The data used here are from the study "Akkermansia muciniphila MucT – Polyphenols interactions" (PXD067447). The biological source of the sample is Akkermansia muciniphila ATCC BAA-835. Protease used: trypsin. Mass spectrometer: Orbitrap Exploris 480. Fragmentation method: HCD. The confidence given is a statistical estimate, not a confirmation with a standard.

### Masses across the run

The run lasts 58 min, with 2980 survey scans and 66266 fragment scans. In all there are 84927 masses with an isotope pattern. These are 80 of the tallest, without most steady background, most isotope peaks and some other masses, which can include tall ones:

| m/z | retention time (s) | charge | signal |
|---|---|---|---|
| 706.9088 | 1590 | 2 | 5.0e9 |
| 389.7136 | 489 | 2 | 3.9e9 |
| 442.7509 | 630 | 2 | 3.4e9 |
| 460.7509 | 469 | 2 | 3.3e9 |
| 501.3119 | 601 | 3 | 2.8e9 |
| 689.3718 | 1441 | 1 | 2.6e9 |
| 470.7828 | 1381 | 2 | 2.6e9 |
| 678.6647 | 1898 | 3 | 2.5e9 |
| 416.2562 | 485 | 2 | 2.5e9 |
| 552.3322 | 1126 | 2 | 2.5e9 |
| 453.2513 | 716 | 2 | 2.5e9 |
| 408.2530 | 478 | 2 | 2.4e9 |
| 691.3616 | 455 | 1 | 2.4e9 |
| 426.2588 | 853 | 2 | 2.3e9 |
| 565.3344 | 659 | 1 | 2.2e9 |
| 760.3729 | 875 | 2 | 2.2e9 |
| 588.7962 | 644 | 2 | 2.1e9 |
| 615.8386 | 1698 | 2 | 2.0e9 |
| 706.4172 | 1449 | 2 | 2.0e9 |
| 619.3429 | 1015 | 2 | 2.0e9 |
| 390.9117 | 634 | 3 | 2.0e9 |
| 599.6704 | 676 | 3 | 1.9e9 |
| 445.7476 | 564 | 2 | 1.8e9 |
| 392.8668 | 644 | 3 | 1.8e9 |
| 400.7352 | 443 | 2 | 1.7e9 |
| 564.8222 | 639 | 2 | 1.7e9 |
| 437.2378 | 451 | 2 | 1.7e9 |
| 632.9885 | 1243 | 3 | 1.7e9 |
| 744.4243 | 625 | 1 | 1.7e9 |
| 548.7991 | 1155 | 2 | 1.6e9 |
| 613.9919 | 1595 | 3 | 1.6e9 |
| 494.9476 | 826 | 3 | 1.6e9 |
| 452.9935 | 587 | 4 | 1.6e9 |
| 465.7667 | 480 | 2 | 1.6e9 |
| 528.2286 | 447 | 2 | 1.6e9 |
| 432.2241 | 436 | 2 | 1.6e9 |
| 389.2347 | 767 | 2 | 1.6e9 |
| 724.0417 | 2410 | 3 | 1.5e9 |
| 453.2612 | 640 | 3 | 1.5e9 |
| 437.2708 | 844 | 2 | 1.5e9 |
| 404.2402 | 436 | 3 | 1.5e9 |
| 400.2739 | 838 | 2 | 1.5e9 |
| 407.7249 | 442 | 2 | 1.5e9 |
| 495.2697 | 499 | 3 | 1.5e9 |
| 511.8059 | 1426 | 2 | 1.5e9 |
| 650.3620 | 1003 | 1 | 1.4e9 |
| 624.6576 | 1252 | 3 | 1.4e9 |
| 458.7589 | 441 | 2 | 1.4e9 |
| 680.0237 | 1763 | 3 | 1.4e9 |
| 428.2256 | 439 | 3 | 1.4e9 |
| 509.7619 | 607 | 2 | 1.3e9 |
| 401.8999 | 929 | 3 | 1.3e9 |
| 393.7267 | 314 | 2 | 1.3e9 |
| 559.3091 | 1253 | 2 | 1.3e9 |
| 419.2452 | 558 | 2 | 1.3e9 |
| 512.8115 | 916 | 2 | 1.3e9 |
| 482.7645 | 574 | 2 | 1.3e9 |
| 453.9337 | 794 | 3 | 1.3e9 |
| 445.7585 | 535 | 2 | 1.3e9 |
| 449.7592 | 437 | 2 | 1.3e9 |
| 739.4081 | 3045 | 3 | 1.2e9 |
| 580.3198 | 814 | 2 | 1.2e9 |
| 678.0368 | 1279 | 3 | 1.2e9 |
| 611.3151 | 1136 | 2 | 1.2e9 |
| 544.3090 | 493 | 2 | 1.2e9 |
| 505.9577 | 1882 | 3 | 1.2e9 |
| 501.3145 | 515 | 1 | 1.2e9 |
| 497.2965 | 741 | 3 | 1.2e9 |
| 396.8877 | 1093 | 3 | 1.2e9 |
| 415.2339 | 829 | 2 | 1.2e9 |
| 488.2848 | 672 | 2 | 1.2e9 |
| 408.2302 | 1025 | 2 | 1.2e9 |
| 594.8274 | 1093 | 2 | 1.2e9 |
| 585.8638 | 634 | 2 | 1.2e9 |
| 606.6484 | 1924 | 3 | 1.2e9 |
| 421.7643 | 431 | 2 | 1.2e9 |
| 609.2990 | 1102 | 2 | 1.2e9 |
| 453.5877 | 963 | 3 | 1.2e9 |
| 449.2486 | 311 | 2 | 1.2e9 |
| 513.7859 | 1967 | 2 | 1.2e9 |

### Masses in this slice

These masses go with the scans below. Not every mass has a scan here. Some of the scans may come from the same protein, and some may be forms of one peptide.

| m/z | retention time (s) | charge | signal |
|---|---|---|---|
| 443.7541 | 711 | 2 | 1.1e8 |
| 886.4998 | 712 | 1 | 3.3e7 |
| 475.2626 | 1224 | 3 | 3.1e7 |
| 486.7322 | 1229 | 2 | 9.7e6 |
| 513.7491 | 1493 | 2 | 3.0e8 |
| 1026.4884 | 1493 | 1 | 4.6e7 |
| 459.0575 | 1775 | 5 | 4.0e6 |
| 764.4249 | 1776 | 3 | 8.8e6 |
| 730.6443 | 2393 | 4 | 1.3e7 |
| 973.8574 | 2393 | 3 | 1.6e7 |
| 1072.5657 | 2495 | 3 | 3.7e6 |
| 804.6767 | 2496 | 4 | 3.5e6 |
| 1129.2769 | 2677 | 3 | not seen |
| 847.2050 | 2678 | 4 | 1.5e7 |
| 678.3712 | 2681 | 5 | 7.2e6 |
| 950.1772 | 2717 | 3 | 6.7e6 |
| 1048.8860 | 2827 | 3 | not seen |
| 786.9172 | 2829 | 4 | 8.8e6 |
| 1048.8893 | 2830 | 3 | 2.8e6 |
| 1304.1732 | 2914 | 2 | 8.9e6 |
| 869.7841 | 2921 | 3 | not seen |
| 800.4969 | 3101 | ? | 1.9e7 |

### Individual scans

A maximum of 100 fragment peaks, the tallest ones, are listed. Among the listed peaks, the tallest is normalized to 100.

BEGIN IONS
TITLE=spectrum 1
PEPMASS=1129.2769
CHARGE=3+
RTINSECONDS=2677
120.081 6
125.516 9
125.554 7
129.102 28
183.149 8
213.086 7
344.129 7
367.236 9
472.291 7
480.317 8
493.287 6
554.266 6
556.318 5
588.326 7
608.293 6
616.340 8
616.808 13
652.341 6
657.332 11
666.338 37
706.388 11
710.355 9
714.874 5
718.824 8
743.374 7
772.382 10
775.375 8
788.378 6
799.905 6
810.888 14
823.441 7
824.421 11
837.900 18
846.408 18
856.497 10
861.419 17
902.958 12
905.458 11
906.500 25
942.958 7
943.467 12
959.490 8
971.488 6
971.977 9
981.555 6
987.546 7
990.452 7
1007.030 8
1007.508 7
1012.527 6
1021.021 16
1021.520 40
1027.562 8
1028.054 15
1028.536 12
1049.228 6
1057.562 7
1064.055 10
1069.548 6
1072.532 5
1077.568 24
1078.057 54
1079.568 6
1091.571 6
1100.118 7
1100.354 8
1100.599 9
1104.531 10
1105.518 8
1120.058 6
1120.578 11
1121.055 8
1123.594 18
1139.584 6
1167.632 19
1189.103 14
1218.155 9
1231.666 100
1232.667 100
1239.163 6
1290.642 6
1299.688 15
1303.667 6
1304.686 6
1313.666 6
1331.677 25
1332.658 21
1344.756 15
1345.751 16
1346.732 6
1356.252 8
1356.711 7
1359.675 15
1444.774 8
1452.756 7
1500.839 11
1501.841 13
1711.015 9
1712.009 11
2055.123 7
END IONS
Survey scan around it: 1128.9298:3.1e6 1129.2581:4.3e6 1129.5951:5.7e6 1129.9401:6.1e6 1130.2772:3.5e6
Best hit: IKQINEALAKYGIGSIEEAEQLCLSKGINPR [tentative]
Source protein: GGGtGRT protein (Amuc_1903, B2UNK1), if the peptide is right
Assigned peaks: 556.32 -> y5, 714.87 -> y13++, 906.50 -> b17-NH3++, 981.56 -> b9, 987.55 -> y9, 1057.56 -> y20++, 1079.57 -> b20++, 1091.57 -> y30+++, 1123.59 -> precursor-NH3+++, 1299.69 -> b24-NH3++

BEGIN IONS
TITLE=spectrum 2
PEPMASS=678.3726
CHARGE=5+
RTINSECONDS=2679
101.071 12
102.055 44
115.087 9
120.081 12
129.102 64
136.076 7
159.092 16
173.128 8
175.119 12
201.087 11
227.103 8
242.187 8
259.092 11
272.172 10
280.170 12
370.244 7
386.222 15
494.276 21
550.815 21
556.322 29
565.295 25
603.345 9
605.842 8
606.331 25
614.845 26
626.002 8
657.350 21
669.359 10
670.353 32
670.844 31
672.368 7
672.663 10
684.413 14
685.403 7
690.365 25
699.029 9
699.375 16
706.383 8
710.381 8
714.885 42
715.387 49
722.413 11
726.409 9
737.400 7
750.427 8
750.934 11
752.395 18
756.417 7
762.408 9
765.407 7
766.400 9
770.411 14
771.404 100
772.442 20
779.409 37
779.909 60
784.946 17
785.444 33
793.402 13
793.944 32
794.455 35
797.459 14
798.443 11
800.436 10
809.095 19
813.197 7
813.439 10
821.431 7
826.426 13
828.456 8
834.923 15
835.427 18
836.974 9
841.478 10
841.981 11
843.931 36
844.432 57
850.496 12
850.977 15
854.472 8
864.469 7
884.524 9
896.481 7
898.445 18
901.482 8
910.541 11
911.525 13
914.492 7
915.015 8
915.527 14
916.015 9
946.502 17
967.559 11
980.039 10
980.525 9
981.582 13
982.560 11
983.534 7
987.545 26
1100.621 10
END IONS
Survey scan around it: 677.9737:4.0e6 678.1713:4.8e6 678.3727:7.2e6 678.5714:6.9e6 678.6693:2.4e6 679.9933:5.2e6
Best hit: IKQINEALAKYGIGSIEEAEQLCLSKGINVR [good]
Source protein: a variant or close relative of GGGtGRT protein (Amuc_1903, B2UNK1)
Assigned peaks: 101.07 -> Imm-Q, 102.06 -> Imm-E, 136.08 -> Imm-Y, 175.12 -> y1, 242.19 -> b2, 370.24 -> b3, 726.41 -> b6, 750.43 -> b14++, 750.93 -> b14++ 13C, 771.40 -> y14-H2O++, 784.95 -> b15-H2O++, 785.44 -> b15-NH3++, 793.94 -> b15++, 797.46 -> b7, 800.44 -> b22+++, 841.48 -> b16-H2O++, 841.98 -> b16-NH3++, 850.50 -> b16++, 864.47 -> y24+++, 901.48 -> y16++, 910.54 -> b8, 915.02 -> b17++, 981.58 -> b9

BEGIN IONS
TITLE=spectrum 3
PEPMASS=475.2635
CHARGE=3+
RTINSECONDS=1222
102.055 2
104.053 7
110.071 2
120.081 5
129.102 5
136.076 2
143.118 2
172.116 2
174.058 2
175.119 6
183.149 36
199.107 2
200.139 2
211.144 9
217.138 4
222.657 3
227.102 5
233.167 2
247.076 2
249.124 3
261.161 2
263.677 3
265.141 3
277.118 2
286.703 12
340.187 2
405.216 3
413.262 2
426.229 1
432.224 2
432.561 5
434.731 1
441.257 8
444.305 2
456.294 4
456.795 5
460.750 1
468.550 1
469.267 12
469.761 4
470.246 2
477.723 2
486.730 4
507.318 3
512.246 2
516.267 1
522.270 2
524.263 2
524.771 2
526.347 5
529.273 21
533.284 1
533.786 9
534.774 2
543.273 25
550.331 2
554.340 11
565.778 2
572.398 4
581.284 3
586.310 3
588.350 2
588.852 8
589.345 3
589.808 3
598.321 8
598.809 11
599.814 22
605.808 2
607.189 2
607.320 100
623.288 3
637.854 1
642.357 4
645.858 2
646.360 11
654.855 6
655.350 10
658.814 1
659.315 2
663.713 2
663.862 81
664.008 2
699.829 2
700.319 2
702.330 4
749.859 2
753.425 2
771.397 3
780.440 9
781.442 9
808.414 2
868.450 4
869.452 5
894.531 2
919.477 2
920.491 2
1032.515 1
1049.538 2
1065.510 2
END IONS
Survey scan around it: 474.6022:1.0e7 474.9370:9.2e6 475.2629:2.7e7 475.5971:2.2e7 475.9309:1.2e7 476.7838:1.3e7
Best hit: PLFESYDRRIK [firm]
Source protein: GGGtGRT protein (Amuc_1903, B2UNK1)
Assigned peaks: 102.06 -> Imm-E, 120.08 -> Imm-F, 129.10 -> y1-H2O, 136.08 -> Imm-Y, 183.15 -> a2, 200.14 -> y3-NH3++, 211.14 -> b2, 233.17 -> internal LF-CO, 249.12 -> internal FE-CO, 261.16 -> internal LF, 277.12 -> internal FE, 286.70 -> y4++, 405.22 -> y9+++, 460.75 -> y7-NH3++, 469.27 -> y7++, 533.79 -> y8++, 572.40 -> y4, 598.81 -> y9-NH3++, 607.32 -> y9++, 654.86 -> y10-H2O++, 655.35 -> y10-NH3++, 663.86 -> y10++, 920.49 -> y7-NH3, 1049.54 -> y8-NH3
Probable co-eluting peptide: VRGQIPELPQER [z=3] - 175.12 -> y1, 441.26 -> b4, 529.27 -> y4, 554.34 -> b5, 642.36 -> y5, 771.40 -> y6, 780.44 -> b7, 868.45 -> y7

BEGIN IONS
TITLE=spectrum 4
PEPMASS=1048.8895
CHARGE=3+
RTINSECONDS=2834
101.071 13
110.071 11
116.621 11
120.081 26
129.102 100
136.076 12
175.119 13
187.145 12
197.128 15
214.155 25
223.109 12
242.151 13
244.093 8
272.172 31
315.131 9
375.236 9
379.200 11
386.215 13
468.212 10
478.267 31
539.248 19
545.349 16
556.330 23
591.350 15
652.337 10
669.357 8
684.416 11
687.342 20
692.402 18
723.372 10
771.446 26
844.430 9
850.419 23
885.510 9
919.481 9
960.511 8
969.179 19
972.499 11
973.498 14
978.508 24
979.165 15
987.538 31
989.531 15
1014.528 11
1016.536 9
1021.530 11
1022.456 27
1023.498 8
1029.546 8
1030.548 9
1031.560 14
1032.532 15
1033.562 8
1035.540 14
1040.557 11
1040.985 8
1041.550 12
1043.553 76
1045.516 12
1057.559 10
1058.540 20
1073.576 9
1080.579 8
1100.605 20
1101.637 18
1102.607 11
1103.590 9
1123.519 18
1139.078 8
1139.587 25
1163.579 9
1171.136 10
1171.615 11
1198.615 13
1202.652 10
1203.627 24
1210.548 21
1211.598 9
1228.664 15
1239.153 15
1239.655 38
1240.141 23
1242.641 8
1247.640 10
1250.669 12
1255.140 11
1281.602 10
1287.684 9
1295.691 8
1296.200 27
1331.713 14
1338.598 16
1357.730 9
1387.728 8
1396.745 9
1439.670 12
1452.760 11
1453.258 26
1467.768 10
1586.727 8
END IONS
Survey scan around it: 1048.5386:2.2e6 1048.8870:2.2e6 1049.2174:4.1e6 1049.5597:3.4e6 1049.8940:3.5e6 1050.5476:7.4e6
Best hit: QINEALAKYGIGSIEEAEQLCLSKGINPR [firm]
Source protein: GGGtGRT protein (Amuc_1903, B2UNK1)
Assigned peaks: 101.07 -> a1, 136.08 -> Imm-Y, 175.12 -> y1, 214.16 -> a2, 242.15 -> b2, 272.17 -> y2, 315.13 -> internal NEA, 386.22 -> y3, 468.21 -> b4-NH3, 539.25 -> b5-NH3, 556.33 -> y5, 652.34 -> b6-NH3, 669.36 -> b6, 684.42 -> y6, 723.37 -> b7-NH3, 771.45 -> y7, 850.42 -> b16-NH3++, 972.50 -> y18++, 987.54 -> y9, 1014.53 -> b9-NH3, 1031.56 -> b9, 1057.56 -> y20++, 1139.08 -> y21++, 1357.73 -> y12

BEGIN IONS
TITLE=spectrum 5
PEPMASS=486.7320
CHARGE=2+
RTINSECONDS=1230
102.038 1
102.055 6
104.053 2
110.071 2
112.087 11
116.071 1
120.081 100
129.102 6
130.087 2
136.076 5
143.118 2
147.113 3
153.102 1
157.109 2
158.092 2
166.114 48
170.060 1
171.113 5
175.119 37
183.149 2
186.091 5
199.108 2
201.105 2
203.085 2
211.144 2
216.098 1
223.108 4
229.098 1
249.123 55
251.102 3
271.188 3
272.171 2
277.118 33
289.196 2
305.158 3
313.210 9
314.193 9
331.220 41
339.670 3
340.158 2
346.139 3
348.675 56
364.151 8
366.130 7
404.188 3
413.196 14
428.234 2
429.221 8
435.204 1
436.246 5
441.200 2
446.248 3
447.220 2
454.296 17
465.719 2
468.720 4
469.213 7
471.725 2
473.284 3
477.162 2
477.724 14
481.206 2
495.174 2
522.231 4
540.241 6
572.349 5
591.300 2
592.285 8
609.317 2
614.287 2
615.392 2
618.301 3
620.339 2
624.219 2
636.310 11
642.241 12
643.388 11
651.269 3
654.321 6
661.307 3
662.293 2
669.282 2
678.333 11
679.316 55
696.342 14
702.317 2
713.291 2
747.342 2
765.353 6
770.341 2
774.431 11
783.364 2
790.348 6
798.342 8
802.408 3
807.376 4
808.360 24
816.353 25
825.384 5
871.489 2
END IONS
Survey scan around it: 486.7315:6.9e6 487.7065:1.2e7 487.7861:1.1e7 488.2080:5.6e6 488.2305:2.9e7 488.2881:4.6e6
Best hit: FESYDRR [firm]
Source protein: GGGtGRT protein (Amuc_1903, B2UNK1)
Assigned peaks: 102.06 -> Imm-E, 112.09 -> Imm-R-NH3, 120.08 -> Imm-F, 136.08 -> Imm-Y, 157.11 -> y1-H2O, 158.09 -> y1-NH3, 175.12 -> y1, 223.11 -> internal SY-CO, 249.12 -> a2, 251.10 -> internal SY, 277.12 -> b2, 305.16 -> y4++, 313.21 -> y2-H2O, 314.19 -> y2-NH3, 331.22 -> y2, 339.67 -> y5-H2O++, 340.16 -> y5-NH3++, 346.14 -> b3-H2O, 348.68 -> y5++, 364.15 -> b3, 366.13 -> internal SYD, 404.19 -> y6-H2O++, 413.20 -> y6++, 428.23 -> y3-H2O, 429.22 -> y3-NH3, 446.25 -> y3, 477.72 -> precursor-H2O++, 495.17 -> internal ESYD, 522.23 -> internal SYDR, 591.30 -> y4-H2O, 592.29 -> y4-NH3, 609.32 -> y4, 642.24 -> b5, 678.33 -> y5-H2O, 679.32 -> y5-NH3, 696.34 -> y5, 798.34 -> b6, 807.38 -> y6-H2O, 808.36 -> y6-NH3, 825.38 -> y6

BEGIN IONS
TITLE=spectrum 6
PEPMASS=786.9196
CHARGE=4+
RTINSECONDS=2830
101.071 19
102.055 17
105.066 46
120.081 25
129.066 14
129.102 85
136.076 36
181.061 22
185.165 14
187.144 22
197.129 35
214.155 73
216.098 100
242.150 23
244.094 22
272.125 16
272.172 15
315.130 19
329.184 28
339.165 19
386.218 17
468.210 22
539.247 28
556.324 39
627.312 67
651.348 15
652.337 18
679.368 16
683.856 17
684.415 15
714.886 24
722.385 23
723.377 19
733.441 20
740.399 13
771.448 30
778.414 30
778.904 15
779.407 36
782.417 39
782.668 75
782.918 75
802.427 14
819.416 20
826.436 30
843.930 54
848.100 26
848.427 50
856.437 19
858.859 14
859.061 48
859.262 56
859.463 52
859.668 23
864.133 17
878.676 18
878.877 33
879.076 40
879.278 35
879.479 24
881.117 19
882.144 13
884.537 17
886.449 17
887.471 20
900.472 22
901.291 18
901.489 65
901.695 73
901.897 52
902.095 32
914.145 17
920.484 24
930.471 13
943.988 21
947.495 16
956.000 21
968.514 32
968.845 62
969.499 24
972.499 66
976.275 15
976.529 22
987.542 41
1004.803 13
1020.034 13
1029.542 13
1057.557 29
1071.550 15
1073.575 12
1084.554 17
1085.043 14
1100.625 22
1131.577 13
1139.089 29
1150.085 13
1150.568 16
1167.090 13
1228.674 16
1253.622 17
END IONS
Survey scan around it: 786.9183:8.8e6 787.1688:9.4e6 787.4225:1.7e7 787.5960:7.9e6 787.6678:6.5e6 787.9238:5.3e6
Same neutral mass as scan 4, at another charge and at about the same time. Recurring here: that scan's y3, y5, y6, y7, y9, y18++, y20++ and y21++.
Best hit: QINEALAKYGIGSIEEAEQLCLSKGINPR [firm]
Source protein: GGGtGRT protein (Amuc_1903, B2UNK1)
Assigned peaks: 101.07 -> a1, 102.06 -> Imm-E, 136.08 -> Imm-Y, 214.16 -> a2, 242.15 -> b2, 272.17 -> y2, 315.13 -> internal NEA, 339.17 -> b3-NH3, 386.22 -> y3, 468.21 -> b4-NH3, 539.25 -> b5-NH3, 556.32 -> y5, 651.35 -> b6-H2O, 652.34 -> b6-NH3, 679.37 -> y12++, 684.42 -> y6, 714.89 -> y13++, 722.39 -> b7-H2O, 723.38 -> b7-NH3, 740.40 -> b7, 771.45 -> y7, 779.41 -> y14++, 782.42 -> precursor-H2O++++, 782.67 -> precursor-NH3++++, 782.92 -> precursor-NH3++++ 13C, 802.43 -> y22+++, 843.93 -> y15++, 884.54 -> y8, 887.47 -> y25+++, 900.47 -> y16++, 920.48 -> b26+++, 943.99 -> y17++, 968.51 -> y27+++, 968.85 -> y27+++ 13C, 972.50 -> y18++, 987.54 -> y9, 1020.03 -> y19-H2O++, 1057.56 -> y20++, 1071.55 -> b10-NH3, 1100.63 -> y10, 1139.09 -> y21++, 1228.67 -> y11

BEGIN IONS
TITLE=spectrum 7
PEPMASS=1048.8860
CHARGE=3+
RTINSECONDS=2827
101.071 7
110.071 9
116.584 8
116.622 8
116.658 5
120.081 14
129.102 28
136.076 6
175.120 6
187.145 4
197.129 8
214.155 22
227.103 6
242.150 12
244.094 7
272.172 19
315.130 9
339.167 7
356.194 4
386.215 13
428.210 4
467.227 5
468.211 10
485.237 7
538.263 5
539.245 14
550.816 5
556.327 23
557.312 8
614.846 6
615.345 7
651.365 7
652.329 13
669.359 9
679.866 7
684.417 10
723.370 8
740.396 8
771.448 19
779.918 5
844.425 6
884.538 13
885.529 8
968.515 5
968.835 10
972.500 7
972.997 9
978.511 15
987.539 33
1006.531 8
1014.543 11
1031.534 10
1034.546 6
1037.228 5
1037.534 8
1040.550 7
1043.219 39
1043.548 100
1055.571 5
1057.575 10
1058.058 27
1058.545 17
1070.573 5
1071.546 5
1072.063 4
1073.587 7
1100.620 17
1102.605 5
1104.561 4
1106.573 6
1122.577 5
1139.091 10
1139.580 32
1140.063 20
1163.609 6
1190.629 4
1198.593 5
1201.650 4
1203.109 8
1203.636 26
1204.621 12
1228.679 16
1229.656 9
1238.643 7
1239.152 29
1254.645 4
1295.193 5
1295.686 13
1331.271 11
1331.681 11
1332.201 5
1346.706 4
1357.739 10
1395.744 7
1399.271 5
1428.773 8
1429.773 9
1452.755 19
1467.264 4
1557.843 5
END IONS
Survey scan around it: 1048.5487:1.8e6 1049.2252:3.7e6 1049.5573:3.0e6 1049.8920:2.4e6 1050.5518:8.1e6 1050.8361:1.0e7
Same precursor as scan 4 and at about the same time. The peaks in common include scan 4's y3, y5, y6, y7, y9, y12, y18++ and y21++.
Best hit: QINEALAKYGIGSIEEAEQLCLSKGINPR [firm]
Source protein: GGGtGRT protein (Amuc_1903, B2UNK1)
Assigned peaks: 101.07 -> a1, 136.08 -> Imm-Y, 175.12 -> y1, 214.16 -> a2, 242.15 -> b2, 244.09 -> internal NE, 272.17 -> y2, 315.13 -> internal NEA, 339.17 -> b3-NH3, 356.19 -> b3, 386.22 -> y3, 467.23 -> b4-H2O, 468.21 -> b4-NH3, 485.24 -> b4, 538.26 -> b5-H2O, 539.25 -> b5-NH3, 550.82 -> y10++, 556.33 -> y5, 614.85 -> y11++, 615.35 -> y11++ 13C, 652.33 -> b6-NH3, 669.36 -> b6, 684.42 -> y6, 723.37 -> b7-NH3, 740.40 -> b7, 771.45 -> y7, 884.54 -> y8, 972.50 -> y18++, 973.00 -> y18++ 13C, 987.54 -> y9, 1043.22 -> precursor-NH3+++, 1043.55 -> precursor-NH3+++ 13C, 1070.57 -> b10-H2O, 1071.55 -> b10-NH3, 1100.62 -> y10, 1139.09 -> y21++, 1201.65 -> b11, 1228.68 -> y11, 1229.66 -> y23-H2O++, 1238.64 -> y23++, 1295.19 -> y24++, 1295.69 -> y24++ 13C, 1357.74 -> y12, 1428.77 -> y13, 1429.77 -> y13 13C

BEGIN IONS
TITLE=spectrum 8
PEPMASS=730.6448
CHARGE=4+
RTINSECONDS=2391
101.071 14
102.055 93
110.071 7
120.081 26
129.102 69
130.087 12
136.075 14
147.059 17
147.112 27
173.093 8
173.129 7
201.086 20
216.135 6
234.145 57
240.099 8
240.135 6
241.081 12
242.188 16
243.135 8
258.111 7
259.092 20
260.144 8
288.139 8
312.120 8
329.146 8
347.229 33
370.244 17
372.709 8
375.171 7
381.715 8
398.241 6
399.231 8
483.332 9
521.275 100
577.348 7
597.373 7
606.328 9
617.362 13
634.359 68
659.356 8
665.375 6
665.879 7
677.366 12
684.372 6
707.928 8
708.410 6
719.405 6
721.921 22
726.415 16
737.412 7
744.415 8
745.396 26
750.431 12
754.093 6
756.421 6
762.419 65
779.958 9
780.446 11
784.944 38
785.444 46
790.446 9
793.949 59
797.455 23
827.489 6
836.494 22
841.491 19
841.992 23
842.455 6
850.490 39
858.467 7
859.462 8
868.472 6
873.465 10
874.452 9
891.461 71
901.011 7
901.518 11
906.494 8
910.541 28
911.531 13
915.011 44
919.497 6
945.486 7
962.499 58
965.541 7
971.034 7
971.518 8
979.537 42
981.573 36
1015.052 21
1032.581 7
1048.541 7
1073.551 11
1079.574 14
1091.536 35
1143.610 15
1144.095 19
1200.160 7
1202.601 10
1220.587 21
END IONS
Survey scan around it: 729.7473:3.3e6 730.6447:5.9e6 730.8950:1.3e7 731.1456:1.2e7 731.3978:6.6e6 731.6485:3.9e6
Against scan 2, this peptide measures about 468.28 Da lighter. The peaks in common include that scan's b6, b7, b8, b9, b14++, b15++, b16++ and b17++.
Best hit: IKQINEALAKYGIGSIEEAEQLC(pam)LSK [good]
Source protein: GGGtGRT protein (Amuc_1903, B2UNK1)
Assigned peaks: 101.07 -> Imm-Q, 102.06 -> Imm-E, 129.10 -> y1-H2O, 130.09 -> y1-NH3, 136.08 -> Imm-Y, 147.11 -> y1, 173.09 -> internal EA-CO, 201.09 -> internal EA, 216.14 -> y2-H2O, 234.15 -> y2, 240.10 -> internal EQ-H2O, 241.08 -> internal EE-H2O, 242.19 -> b2, 243.14 -> internal IE, 258.11 -> internal EQ, 259.09 -> internal EE, 260.14 -> internal LC(pam)-CO, 288.14 -> internal LC(pam), 329.15 -> internal AEQ, 347.23 -> y3, 370.24 -> b3, 372.71 -> y6-H2O++, 375.17 -> internal C(pam)LS, 381.72 -> y6++, 399.23 -> b7++, 483.33 -> b4, 521.28 -> y4, 597.37 -> b5, 634.36 -> y5, 665.38 -> b12++, 665.88 -> b12++ 13C, 708.41 -> b6-H2O, 721.92 -> b13++, 726.42 -> b6, 744.42 -> y6-H2O, 745.40 -> y6-NH3, 750.43 -> b14++, 762.42 -> y6, 784.94 -> b15-H2O++, 785.44 -> b15-NH3++, 793.95 -> b15++, 797.46 -> b7, 841.49 -> b16-H2O++, 841.99 -> b16-H2O++ 13C, 850.49 -> b16++, 891.46 -> y7, 906.49 -> b17-NH3++, 910.54 -> b8, 915.01 -> b17++, 945.49 -> y8-NH3, 962.50 -> y8, 971.03 -> b18-NH3++, 979.54 -> b18++, 981.57 -> b9, 1015.05 -> b19++, 1079.57 -> b20++, 1091.54 -> y9, 1143.61 -> b21++, 1200.16 -> b22++, 1220.59 -> y10

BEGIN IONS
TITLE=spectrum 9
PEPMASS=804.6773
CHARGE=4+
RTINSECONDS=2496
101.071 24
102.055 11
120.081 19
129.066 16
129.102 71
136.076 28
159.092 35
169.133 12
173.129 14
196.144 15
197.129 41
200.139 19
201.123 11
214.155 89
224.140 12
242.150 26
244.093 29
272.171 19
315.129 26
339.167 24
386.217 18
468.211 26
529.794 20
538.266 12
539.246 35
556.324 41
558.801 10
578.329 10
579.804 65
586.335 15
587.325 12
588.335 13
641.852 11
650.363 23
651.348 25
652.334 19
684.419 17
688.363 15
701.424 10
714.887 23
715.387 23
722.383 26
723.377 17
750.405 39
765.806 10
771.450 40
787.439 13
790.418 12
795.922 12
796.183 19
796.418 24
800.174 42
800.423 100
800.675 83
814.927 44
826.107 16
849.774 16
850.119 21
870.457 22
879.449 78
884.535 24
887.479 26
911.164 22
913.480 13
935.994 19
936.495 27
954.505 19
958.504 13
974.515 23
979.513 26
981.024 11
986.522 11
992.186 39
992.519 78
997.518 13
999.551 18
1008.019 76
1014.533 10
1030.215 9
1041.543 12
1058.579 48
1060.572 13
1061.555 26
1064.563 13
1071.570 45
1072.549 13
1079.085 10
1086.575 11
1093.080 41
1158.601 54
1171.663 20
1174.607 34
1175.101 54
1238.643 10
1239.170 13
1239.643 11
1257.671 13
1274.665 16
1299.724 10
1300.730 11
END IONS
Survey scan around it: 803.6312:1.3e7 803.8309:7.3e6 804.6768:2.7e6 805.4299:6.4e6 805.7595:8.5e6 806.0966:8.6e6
Compared with scan 6, this peptide measures about 71.03 Da heavier. Recurring here: that scan's b2, y2, y3, y5, y6, y7 and y8. Moved by the same mass, divided by the ion's charge: scan 6's y9 to 1058.58, y10 to 1171.66, y11 to 1299.72, y12++ to 714.89, y13++ to 750.41.
Best hit: QINEALAKYGIGSIEEAEQLC(pam)LSKGINPR [good]
Source protein: GGGtGRT protein (Amuc_1903, B2UNK1)
Assigned peaks: 101.07 -> a1, 102.06 -> Imm-E, 136.08 -> Imm-Y, 173.13 -> internal SI-CO, 200.14 -> internal AK, 201.12 -> internal SI, 214.16 -> a2, 224.14 -> b2-H2O, 242.15 -> b2, 244.09 -> internal NE, 272.17 -> y2, 315.13 -> internal NEA, 339.17 -> b3-NH3, 386.22 -> y3, 468.21 -> b4-NH3, 529.79 -> y9++, 538.27 -> b5-H2O, 539.25 -> b5-NH3, 556.32 -> y5, 586.34 -> y10++, 641.85 -> y11-NH3++, 650.36 -> y11++, 651.35 -> b6-H2O, 652.33 -> b6-NH3, 684.42 -> y6, 714.89 -> y12++, 715.39 -> y12++ 13C, 722.38 -> b7-H2O, 723.38 -> b7-NH3, 750.41 -> y13++, 771.45 -> y7, 800.17 -> precursor-H2O++++, 800.42 -> precursor-NH3++++, 800.68 -> precursor-NH3++++ 13C, 814.93 -> y14++, 826.11 -> y22+++, 849.77 -> y23+++, 870.46 -> y15-H2O++, 879.45 -> y15++, 884.54 -> y8, 887.48 -> y24+++, 911.16 -> y25+++, 935.99 -> y16++, 936.50 -> y16++ 13C, 979.51 -> y17++, 992.19 -> y27+++, 992.52 -> y27+++ 13C, 1008.02 -> y18++, 1014.53 -> b28+++, 1041.54 -> y9-NH3, 1058.58 -> y9, 1064.56 -> y19++, 1093.08 -> y20++, 1171.66 -> y10, 1174.61 -> y21++, 1175.10 -> y21++ 13C, 1238.64 -> y22++, 1299.72 -> y11, 1300.73 -> y11 13C

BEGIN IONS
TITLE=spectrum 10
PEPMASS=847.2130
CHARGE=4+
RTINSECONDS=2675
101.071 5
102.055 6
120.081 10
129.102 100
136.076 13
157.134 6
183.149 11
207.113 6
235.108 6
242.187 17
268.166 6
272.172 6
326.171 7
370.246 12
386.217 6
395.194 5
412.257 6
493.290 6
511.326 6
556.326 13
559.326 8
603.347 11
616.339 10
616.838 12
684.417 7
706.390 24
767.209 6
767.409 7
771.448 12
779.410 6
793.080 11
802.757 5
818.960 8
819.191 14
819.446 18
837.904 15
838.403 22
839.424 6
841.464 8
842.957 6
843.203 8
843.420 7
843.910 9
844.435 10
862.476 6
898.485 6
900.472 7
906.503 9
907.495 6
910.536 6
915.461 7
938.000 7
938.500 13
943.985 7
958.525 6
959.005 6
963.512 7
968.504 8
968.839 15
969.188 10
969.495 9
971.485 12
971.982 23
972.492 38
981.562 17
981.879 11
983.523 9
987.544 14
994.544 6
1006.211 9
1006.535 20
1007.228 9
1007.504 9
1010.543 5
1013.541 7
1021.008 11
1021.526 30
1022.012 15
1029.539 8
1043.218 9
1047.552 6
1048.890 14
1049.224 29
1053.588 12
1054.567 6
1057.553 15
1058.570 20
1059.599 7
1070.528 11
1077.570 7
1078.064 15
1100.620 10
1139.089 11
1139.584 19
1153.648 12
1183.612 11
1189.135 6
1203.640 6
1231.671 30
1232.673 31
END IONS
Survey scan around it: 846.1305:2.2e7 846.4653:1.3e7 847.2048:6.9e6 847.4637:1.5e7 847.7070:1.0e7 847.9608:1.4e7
Relative to scan 6, this peptide measures about 241.17 Da heavier. Shared peaks include scan 6's y10, y14++, y16++, y17++, y18++, y20++, y21++ and y27+++. Moved by the same mass: scan 6's b7 to 981.56 (b9 here).
Best hit: IKQINEALAKYGIGSIEEAEQLCLSKGINPR [firm]
Source protein: GGGtGRT protein (Amuc_1903, B2UNK1)
Assigned peaks: 101.07 -> Imm-Q, 102.06 -> Imm-E, 136.08 -> Imm-Y, 242.19 -> b2, 272.17 -> y2, 370.25 -> b3, 386.22 -> y3, 556.33 -> y5, 684.42 -> y6, 771.45 -> y7, 779.41 -> y14++, 842.96 -> precursor-NH3++++, 843.20 -> precursor-NH3++++ 13C, 900.47 -> y16++, 906.50 -> b17-NH3++, 910.54 -> b8, 943.99 -> y17++, 968.50 -> y27+++, 968.84 -> y27+++ 13C, 972.49 -> y18++, 981.56 -> b9, 987.54 -> y9, 1006.21 -> y28+++, 1006.54 -> b19-NH3++, 1048.89 -> y29+++, 1049.22 -> y29+++ 13C, 1057.55 -> y20++, 1100.62 -> y10, 1139.09 -> y21++, 1139.58 -> y21++ 13C

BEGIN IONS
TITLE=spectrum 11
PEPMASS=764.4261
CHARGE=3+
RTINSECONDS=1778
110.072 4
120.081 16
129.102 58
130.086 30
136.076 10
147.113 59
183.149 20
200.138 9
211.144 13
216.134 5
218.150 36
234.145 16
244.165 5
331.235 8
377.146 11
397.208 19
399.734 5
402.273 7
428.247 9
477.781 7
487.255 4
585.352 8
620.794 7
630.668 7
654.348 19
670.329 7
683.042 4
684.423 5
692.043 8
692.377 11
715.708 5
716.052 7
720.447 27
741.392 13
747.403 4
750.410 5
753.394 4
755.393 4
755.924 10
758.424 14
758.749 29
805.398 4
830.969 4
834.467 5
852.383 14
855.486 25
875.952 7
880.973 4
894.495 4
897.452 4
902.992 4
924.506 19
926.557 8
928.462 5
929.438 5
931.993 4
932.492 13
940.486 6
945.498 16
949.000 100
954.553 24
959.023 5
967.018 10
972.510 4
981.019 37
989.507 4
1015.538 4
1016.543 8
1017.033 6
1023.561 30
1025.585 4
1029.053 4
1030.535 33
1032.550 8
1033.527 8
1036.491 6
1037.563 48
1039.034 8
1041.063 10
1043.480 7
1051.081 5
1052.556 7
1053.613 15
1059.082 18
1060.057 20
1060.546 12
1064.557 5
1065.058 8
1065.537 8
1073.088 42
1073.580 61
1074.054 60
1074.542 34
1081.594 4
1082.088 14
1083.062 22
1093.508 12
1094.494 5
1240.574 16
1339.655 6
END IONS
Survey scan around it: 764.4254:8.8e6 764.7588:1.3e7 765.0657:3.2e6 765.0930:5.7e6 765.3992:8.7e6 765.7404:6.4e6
Against scan 3, the neutral mass is about 867.49 Da heavier. The peaks in common include scan 3's b2. Moved by the same mass, divided by the ion's charge: scan 3's y4++ to 720.45 (y12++ here), y9++ to 1041.06 (y17++ here).
Best hit: PLFESYDRRIKQINEALAK [good]
Source protein: GGGtGRT protein (Amuc_1903, B2UNK1)
Assigned peaks: 120.08 -> Imm-F, 129.10 -> y1-H2O, 130.09 -> y1-NH3, 136.08 -> Imm-Y, 147.11 -> y1, 183.15 -> a2, 200.14 -> y2-H2O, 211.14 -> b2, 218.15 -> y2, 331.24 -> y3, 402.27 -> y4, 487.26 -> b4, 720.45 -> y12++, 758.42 -> precursor-H2O+++, 758.75 -> precursor-NH3+++, 852.38 -> b7, 880.97 -> b14++, 894.50 -> y15-NH3++, 945.50 -> b15++, 959.02 -> y16-NH3++, 972.51 -> b16-NH3++, 981.02 -> b16++, 1029.05 -> b17-NH3++, 1032.55 -> y17-NH3++, 1037.56 -> b17++, 1041.06 -> y17++, 1064.56 -> b18-NH3++, 1065.06 -> b18-NH3++ 13C, 1073.09 -> b18++, 1073.58 -> b18++ 13C

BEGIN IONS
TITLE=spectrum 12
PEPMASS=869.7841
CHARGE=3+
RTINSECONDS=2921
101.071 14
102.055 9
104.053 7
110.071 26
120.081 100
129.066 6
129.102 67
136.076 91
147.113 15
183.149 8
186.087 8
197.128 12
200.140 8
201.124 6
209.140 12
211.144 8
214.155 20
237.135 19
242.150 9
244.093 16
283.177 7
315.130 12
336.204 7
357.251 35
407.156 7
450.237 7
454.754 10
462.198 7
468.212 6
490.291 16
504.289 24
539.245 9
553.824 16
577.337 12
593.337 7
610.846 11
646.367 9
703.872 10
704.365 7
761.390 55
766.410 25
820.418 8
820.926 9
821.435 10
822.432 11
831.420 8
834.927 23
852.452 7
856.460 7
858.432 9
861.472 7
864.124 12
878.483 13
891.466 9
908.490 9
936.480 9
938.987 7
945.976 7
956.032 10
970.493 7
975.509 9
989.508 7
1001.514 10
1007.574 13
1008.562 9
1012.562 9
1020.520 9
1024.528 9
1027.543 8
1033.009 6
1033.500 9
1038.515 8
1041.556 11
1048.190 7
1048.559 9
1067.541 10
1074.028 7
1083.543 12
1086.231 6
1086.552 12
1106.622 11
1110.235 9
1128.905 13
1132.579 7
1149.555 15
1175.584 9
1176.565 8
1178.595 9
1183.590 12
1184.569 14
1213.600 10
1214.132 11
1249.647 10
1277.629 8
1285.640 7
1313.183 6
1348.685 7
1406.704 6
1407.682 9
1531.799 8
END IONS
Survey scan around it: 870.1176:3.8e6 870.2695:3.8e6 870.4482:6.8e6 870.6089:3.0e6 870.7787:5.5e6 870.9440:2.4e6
Compared with scan 7, the neutral mass is about 537.31 Da lighter. The peaks in common include scan 7's b2. Moved by the same mass: scan 7's y6 to 147.11 (y1 here), y9 to 450.24 (y4 here), y12 to 820.42 (y7 here), y13 to 891.47 (y8 here).
Best hit: QINEALAKYGIGSIEEAEQLCLSK [good]
Source protein: GGGtGRT protein (Amuc_1903, B2UNK1)
Assigned peaks: 101.07 -> a1, 102.06 -> Imm-E, 129.10 -> y1-H2O, 136.08 -> Imm-Y, 147.11 -> y1, 214.16 -> a2, 242.15 -> b2, 450.24 -> y4, 468.21 -> b4-NH3, 539.25 -> b5-NH3, 820.42 -> y7, 864.12 -> precursor-NH3+++, 891.47 -> y8, 1020.52 -> y9, 1149.56 -> y10, 1178.60 -> b22-H2O++, 1183.59 -> y22++, 1406.70 -> y13

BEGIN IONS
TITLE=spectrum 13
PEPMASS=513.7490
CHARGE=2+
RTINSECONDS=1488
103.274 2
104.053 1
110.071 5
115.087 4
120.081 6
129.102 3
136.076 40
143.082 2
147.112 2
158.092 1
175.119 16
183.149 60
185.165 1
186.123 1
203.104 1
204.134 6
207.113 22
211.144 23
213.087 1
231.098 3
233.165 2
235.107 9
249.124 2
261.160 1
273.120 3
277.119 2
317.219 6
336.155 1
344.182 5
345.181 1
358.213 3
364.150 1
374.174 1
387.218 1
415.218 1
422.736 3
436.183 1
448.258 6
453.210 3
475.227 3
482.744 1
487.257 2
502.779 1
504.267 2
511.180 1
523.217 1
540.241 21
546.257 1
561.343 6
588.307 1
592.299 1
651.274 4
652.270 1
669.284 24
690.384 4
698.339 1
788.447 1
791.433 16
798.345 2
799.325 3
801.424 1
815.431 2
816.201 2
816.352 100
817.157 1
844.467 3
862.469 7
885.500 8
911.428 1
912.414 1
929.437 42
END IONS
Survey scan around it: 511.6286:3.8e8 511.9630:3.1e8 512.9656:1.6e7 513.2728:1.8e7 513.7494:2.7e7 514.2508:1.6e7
Best hit: PLFESYDR [firm]
Source protein: GGGtGRT protein (Amuc_1903, B2UNK1)
Assigned peaks: 120.08 -> Imm-F, 136.08 -> Imm-Y, 158.09 -> y1-NH3, 175.12 -> y1, 183.15 -> a2, 211.14 -> b2, 233.17 -> internal LF-CO, 249.12 -> internal FE-CO, 261.16 -> internal LF, 273.12 -> y2-NH3, 277.12 -> internal FE, 358.21 -> b3, 364.15 -> internal FES, 436.18 -> y3-NH3, 453.21 -> y3, 487.26 -> b4, 523.22 -> y4-NH3, 540.24 -> y4, 651.27 -> y5-H2O, 669.28 -> y5, 798.35 -> y6-H2O, 799.33 -> y6-NH3, 816.35 -> y6, 911.43 -> y7-H2O, 912.41 -> y7-NH3, 929.44 -> y7
Probable co-eluting peptide: YATEIMLGK [z=2] - 147.11 -> y1, 204.13 -> y2, 235.11 -> b2, 317.22 -> y3, 336.16 -> b3, 448.26 -> y4, 561.34 -> y5, 690.38 -> y6, 791.43 -> y7, 862.47 -> y8

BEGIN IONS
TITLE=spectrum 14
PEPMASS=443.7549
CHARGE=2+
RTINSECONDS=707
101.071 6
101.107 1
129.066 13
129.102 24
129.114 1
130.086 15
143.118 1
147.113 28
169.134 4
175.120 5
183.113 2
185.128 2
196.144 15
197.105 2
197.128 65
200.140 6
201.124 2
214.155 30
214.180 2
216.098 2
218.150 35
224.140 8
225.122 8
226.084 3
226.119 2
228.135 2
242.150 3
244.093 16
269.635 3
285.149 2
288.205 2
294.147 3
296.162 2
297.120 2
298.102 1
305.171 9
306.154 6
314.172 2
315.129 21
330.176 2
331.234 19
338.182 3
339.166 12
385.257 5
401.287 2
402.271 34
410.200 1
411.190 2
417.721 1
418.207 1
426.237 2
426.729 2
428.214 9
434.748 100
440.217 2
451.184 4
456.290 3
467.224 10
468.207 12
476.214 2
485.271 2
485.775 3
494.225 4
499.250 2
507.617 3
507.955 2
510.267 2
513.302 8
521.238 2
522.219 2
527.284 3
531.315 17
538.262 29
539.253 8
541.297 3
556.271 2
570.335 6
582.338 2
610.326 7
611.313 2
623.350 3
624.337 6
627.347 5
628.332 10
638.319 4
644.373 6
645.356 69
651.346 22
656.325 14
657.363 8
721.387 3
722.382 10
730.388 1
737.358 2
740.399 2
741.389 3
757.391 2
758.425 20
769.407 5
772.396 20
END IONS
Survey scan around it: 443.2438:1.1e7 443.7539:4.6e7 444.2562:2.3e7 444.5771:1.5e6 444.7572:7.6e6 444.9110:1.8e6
Relative to scan 11, the neutral mass is about 1404.76 Da lighter. Recurring here: that scan's y1, y2, y3 and y4.
Best hit: QINEALAK [firm]
Source protein: GGGtGRT protein (Amuc_1903, B2UNK1)
Assigned peaks: 101.07 -> a1, 101.11 -> Imm-K, 129.10 -> y1-H2O, 130.09 -> y1-NH3, 147.11 -> y1, 185.13 -> internal AL, 200.14 -> y2-H2O, 201.12 -> y2-NH3, 214.16 -> a2, 216.10 -> internal NE-CO, 218.15 -> y2, 224.14 -> b2-H2O, 225.12 -> b2-NH3, 226.08 -> internal NE-H2O, 228.14 -> internal IN, 242.15 -> b2, 244.09 -> internal NE, 296.16 -> internal EAL-H2O, 297.12 -> internal NEA-H2O, 314.17 -> internal EAL, 315.13 -> internal NEA, 331.23 -> y3, 338.18 -> b3-H2O, 339.17 -> b3-NH3, 402.27 -> y4, 428.21 -> internal INEA, 434.75 -> precursor-H2O++, 467.22 -> b4-H2O, 468.21 -> b4-NH3, 513.30 -> y5-H2O, 531.32 -> y5, 538.26 -> b5-H2O, 556.27 -> b5, 627.35 -> y6-H2O, 628.33 -> y6-NH3, 645.36 -> y6, 651.35 -> b6-H2O, 722.38 -> b7-H2O, 740.40 -> b7

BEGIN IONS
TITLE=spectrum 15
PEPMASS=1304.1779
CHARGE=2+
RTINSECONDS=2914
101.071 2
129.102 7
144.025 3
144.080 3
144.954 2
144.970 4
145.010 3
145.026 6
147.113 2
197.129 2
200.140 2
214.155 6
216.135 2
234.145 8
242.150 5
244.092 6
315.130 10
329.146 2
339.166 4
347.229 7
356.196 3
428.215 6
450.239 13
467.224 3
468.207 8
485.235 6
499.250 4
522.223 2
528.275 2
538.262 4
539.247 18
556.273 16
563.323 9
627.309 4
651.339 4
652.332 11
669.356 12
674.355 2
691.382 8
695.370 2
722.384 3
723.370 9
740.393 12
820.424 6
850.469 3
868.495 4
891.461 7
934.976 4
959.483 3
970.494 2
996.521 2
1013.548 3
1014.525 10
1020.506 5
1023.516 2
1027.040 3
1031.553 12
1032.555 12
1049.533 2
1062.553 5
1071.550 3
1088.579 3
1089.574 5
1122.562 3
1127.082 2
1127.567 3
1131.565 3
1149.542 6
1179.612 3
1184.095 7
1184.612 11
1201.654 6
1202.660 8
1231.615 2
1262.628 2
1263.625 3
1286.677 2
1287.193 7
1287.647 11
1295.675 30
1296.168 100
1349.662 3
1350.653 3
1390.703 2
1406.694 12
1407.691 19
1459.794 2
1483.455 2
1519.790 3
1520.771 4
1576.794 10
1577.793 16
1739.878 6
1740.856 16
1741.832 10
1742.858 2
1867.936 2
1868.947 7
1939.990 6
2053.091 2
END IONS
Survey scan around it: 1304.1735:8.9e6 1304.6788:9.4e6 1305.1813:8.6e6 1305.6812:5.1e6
Same neutral mass as scan 12, in a different charge state and at about the same time. Recurring here: that scan's b2, y1, y4, y7, y8, y9, y10 and y13.
Best hit: QINEALAKYGIGSIEEAEQLCLSK [firm]
Source protein: GGGtGRT protein (Amuc_1903, B2UNK1)
Assigned peaks: 101.07 -> a1, 129.10 -> y1-H2O, 147.11 -> y1, 200.14 -> internal AK, 214.16 -> a2, 216.14 -> y2-H2O, 234.15 -> y2, 242.15 -> b2, 244.09 -> internal NE, 315.13 -> internal NEA, 329.15 -> internal AEQ, 339.17 -> b3-NH3, 347.23 -> y3, 356.20 -> b3, 428.22 -> internal INEA, 450.24 -> y4, 467.22 -> b4-H2O, 468.21 -> b4-NH3, 485.24 -> b4, 528.28 -> a5, 538.26 -> b5-H2O, 539.25 -> b5-NH3, 556.27 -> b5, 563.32 -> y5, 651.34 -> b6-H2O, 652.33 -> b6-NH3, 669.36 -> b6, 674.36 -> y6-NH3, 691.38 -> y6, 722.38 -> b7-H2O, 723.37 -> b7-NH3, 740.39 -> b7, 820.42 -> y7, 850.47 -> b8-H2O, 868.50 -> b8, 891.46 -> y8, 1013.55 -> b9-H2O, 1014.53 -> b9-NH3, 1020.51 -> y9, 1031.55 -> b9, 1032.56 -> b9 13C, 1071.55 -> b10-NH3, 1088.58 -> b10, 1122.56 -> b21-NH3++, 1149.54 -> y10, 1201.65 -> b11, 1202.66 -> b11 13C, 1231.62 -> y23-NH3++, 1262.63 -> y11, 1263.63 -> y11 13C, 1295.68 -> precursor-NH3++, 1349.66 -> y12, 1406.69 -> y13, 1407.69 -> y13 13C, 1576.79 -> y15, 1577.79 -> y15 13C, 1867.94 -> y17

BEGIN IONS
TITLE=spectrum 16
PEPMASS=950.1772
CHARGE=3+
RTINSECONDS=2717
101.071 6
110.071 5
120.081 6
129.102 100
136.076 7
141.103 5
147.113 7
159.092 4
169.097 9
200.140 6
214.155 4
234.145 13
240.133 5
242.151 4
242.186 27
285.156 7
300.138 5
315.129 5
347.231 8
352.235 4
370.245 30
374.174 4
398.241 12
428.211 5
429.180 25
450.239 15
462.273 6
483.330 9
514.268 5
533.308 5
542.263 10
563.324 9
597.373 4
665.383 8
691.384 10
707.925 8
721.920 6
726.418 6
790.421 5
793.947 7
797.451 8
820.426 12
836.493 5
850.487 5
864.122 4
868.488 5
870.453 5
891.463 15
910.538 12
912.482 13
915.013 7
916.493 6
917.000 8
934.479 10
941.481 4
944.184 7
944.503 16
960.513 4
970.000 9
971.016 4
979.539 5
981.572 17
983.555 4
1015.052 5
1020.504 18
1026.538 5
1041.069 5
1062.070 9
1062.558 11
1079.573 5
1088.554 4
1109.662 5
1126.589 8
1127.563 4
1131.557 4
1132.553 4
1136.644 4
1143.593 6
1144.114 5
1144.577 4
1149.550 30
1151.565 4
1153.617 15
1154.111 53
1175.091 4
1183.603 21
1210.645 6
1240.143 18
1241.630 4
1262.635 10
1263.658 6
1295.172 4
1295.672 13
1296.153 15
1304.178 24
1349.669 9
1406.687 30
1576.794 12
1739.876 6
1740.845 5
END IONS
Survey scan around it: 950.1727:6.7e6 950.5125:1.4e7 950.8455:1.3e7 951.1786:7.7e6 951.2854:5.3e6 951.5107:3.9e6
Relative to scan 8, the neutral mass is about 71.04 Da lighter. Shared peaks include that scan's b17++, b18++, b19++, b20++, b21++, y1, y2 and y3. Shifted by that mass: that scan's y4 to 450.24, y5 to 563.32, y6 to 691.38, y7 to 820.43, y8 to 891.46.
Best hit: IKQINEALAKYGIGSIEEAEQLCLSK [firm]
Source protein: GGGtGRT protein (Amuc_1903, B2UNK1)
Assigned peaks: 101.07 -> Imm-Q, 129.10 -> y1-H2O, 136.08 -> Imm-Y, 147.11 -> y1, 200.14 -> internal AK, 214.16 -> internal QI-CO, 234.15 -> y2, 242.15 -> internal QI, 242.19 -> b2, 315.13 -> internal NEA, 347.23 -> y3, 352.24 -> b3-H2O, 370.25 -> b3, 450.24 -> y4, 462.27 -> internal KYGI, 483.33 -> b4, 563.32 -> y5, 597.37 -> b5, 665.38 -> b12++, 691.38 -> y6, 721.92 -> b13++, 726.42 -> b6, 793.95 -> b15++, 797.45 -> b7, 820.43 -> y7, 850.49 -> b16++, 891.46 -> y8, 910.54 -> b8, 912.48 -> y25+++, 915.01 -> b17++, 934.48 -> y17++, 944.18 -> precursor-H2O+++, 944.50 -> precursor-NH3+++, 970.00 -> y18++, 971.02 -> b18-NH3++, 979.54 -> b18++, 981.57 -> b9, 1015.05 -> b19++, 1020.50 -> y9, 1026.54 -> y19++, 1062.07 -> y20++, 1079.57 -> b20++, 1109.66 -> b10, 1126.59 -> y21++, 1143.59 -> b21++, 1149.55 -> y10, 1175.09 -> y22-NH3++, 1183.60 -> y22++, 1240.14 -> y23++, 1262.64 -> y11, 1295.17 -> y24-H2O++, 1295.67 -> y24-NH3++, 1304.18 -> y24++, 1349.67 -> y12, 1406.69 -> y13, 1576.79 -> y15, 1739.88 -> y16

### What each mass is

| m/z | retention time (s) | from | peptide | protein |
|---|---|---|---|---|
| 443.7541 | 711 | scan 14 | QINEALAK | GGGtGRT protein (B2UNK1) |
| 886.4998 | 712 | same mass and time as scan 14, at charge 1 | QINEALAK | GGGtGRT protein (B2UNK1) |
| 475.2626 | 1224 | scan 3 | PLFESYDRRIK | GGGtGRT protein (B2UNK1) |
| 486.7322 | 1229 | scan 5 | FESYDRR | GGGtGRT protein (B2UNK1) |
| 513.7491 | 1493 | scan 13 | PLFESYDR | GGGtGRT protein (B2UNK1) |
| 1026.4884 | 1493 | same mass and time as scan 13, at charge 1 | PLFESYDR | GGGtGRT protein (B2UNK1) |
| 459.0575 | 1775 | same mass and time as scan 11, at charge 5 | PLFESYDRRIKQINEALAK | GGGtGRT protein (B2UNK1) |
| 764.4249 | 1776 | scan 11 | PLFESYDRRIKQINEALAK | GGGtGRT protein (B2UNK1) |
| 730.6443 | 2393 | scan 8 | IKQINEALAKYGIGSIEEAEQLC(pam)LSK | GGGtGRT protein (B2UNK1) |
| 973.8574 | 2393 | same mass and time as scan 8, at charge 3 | IKQINEALAKYGIGSIEEAEQLC(pam)LSK | GGGtGRT protein (B2UNK1) |
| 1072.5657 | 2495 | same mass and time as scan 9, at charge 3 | QINEALAKYGIGSIEEAEQLC(pam)LSKGINPR | GGGtGRT protein (B2UNK1) |
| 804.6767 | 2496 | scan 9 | QINEALAKYGIGSIEEAEQLC(pam)LSKGINPR | GGGtGRT protein (B2UNK1) |
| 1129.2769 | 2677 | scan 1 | IKQINEALAKYGIGSIEEAEQLCLSKGINPR (uncertain) | GGGtGRT protein (B2UNK1), if the peptide is right |
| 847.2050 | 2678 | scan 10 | IKQINEALAKYGIGSIEEAEQLCLSKGINPR | GGGtGRT protein (B2UNK1) |
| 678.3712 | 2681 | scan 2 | IKQINEALAKYGIGSIEEAEQLCLSKGINVR | a variant or close relative of GGGtGRT protein (B2UNK1) |
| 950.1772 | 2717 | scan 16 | IKQINEALAKYGIGSIEEAEQLCLSK | GGGtGRT protein (B2UNK1) |
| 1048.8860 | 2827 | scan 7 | QINEALAKYGIGSIEEAEQLCLSKGINPR | GGGtGRT protein (B2UNK1) |
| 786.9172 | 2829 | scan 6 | QINEALAKYGIGSIEEAEQLCLSKGINPR | GGGtGRT protein (B2UNK1) |
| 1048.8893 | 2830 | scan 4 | QINEALAKYGIGSIEEAEQLCLSKGINPR | GGGtGRT protein (B2UNK1) |
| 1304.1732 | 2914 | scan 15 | QINEALAKYGIGSIEEAEQLCLSK | GGGtGRT protein (B2UNK1) |
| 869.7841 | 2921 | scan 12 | QINEALAKYGIGSIEEAEQLCLSK | GGGtGRT protein (B2UNK1) |
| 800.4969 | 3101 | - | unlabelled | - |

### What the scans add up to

- Scans 2, 3, 4, 5, 6, 7, 8, 9, 10, 11, 12, 13, 14, 15 and 16: 10 peptides of GGGtGRT protein (Amuc_1903, B2UNK1) or of its close relatives. Scan 1 may belong here too.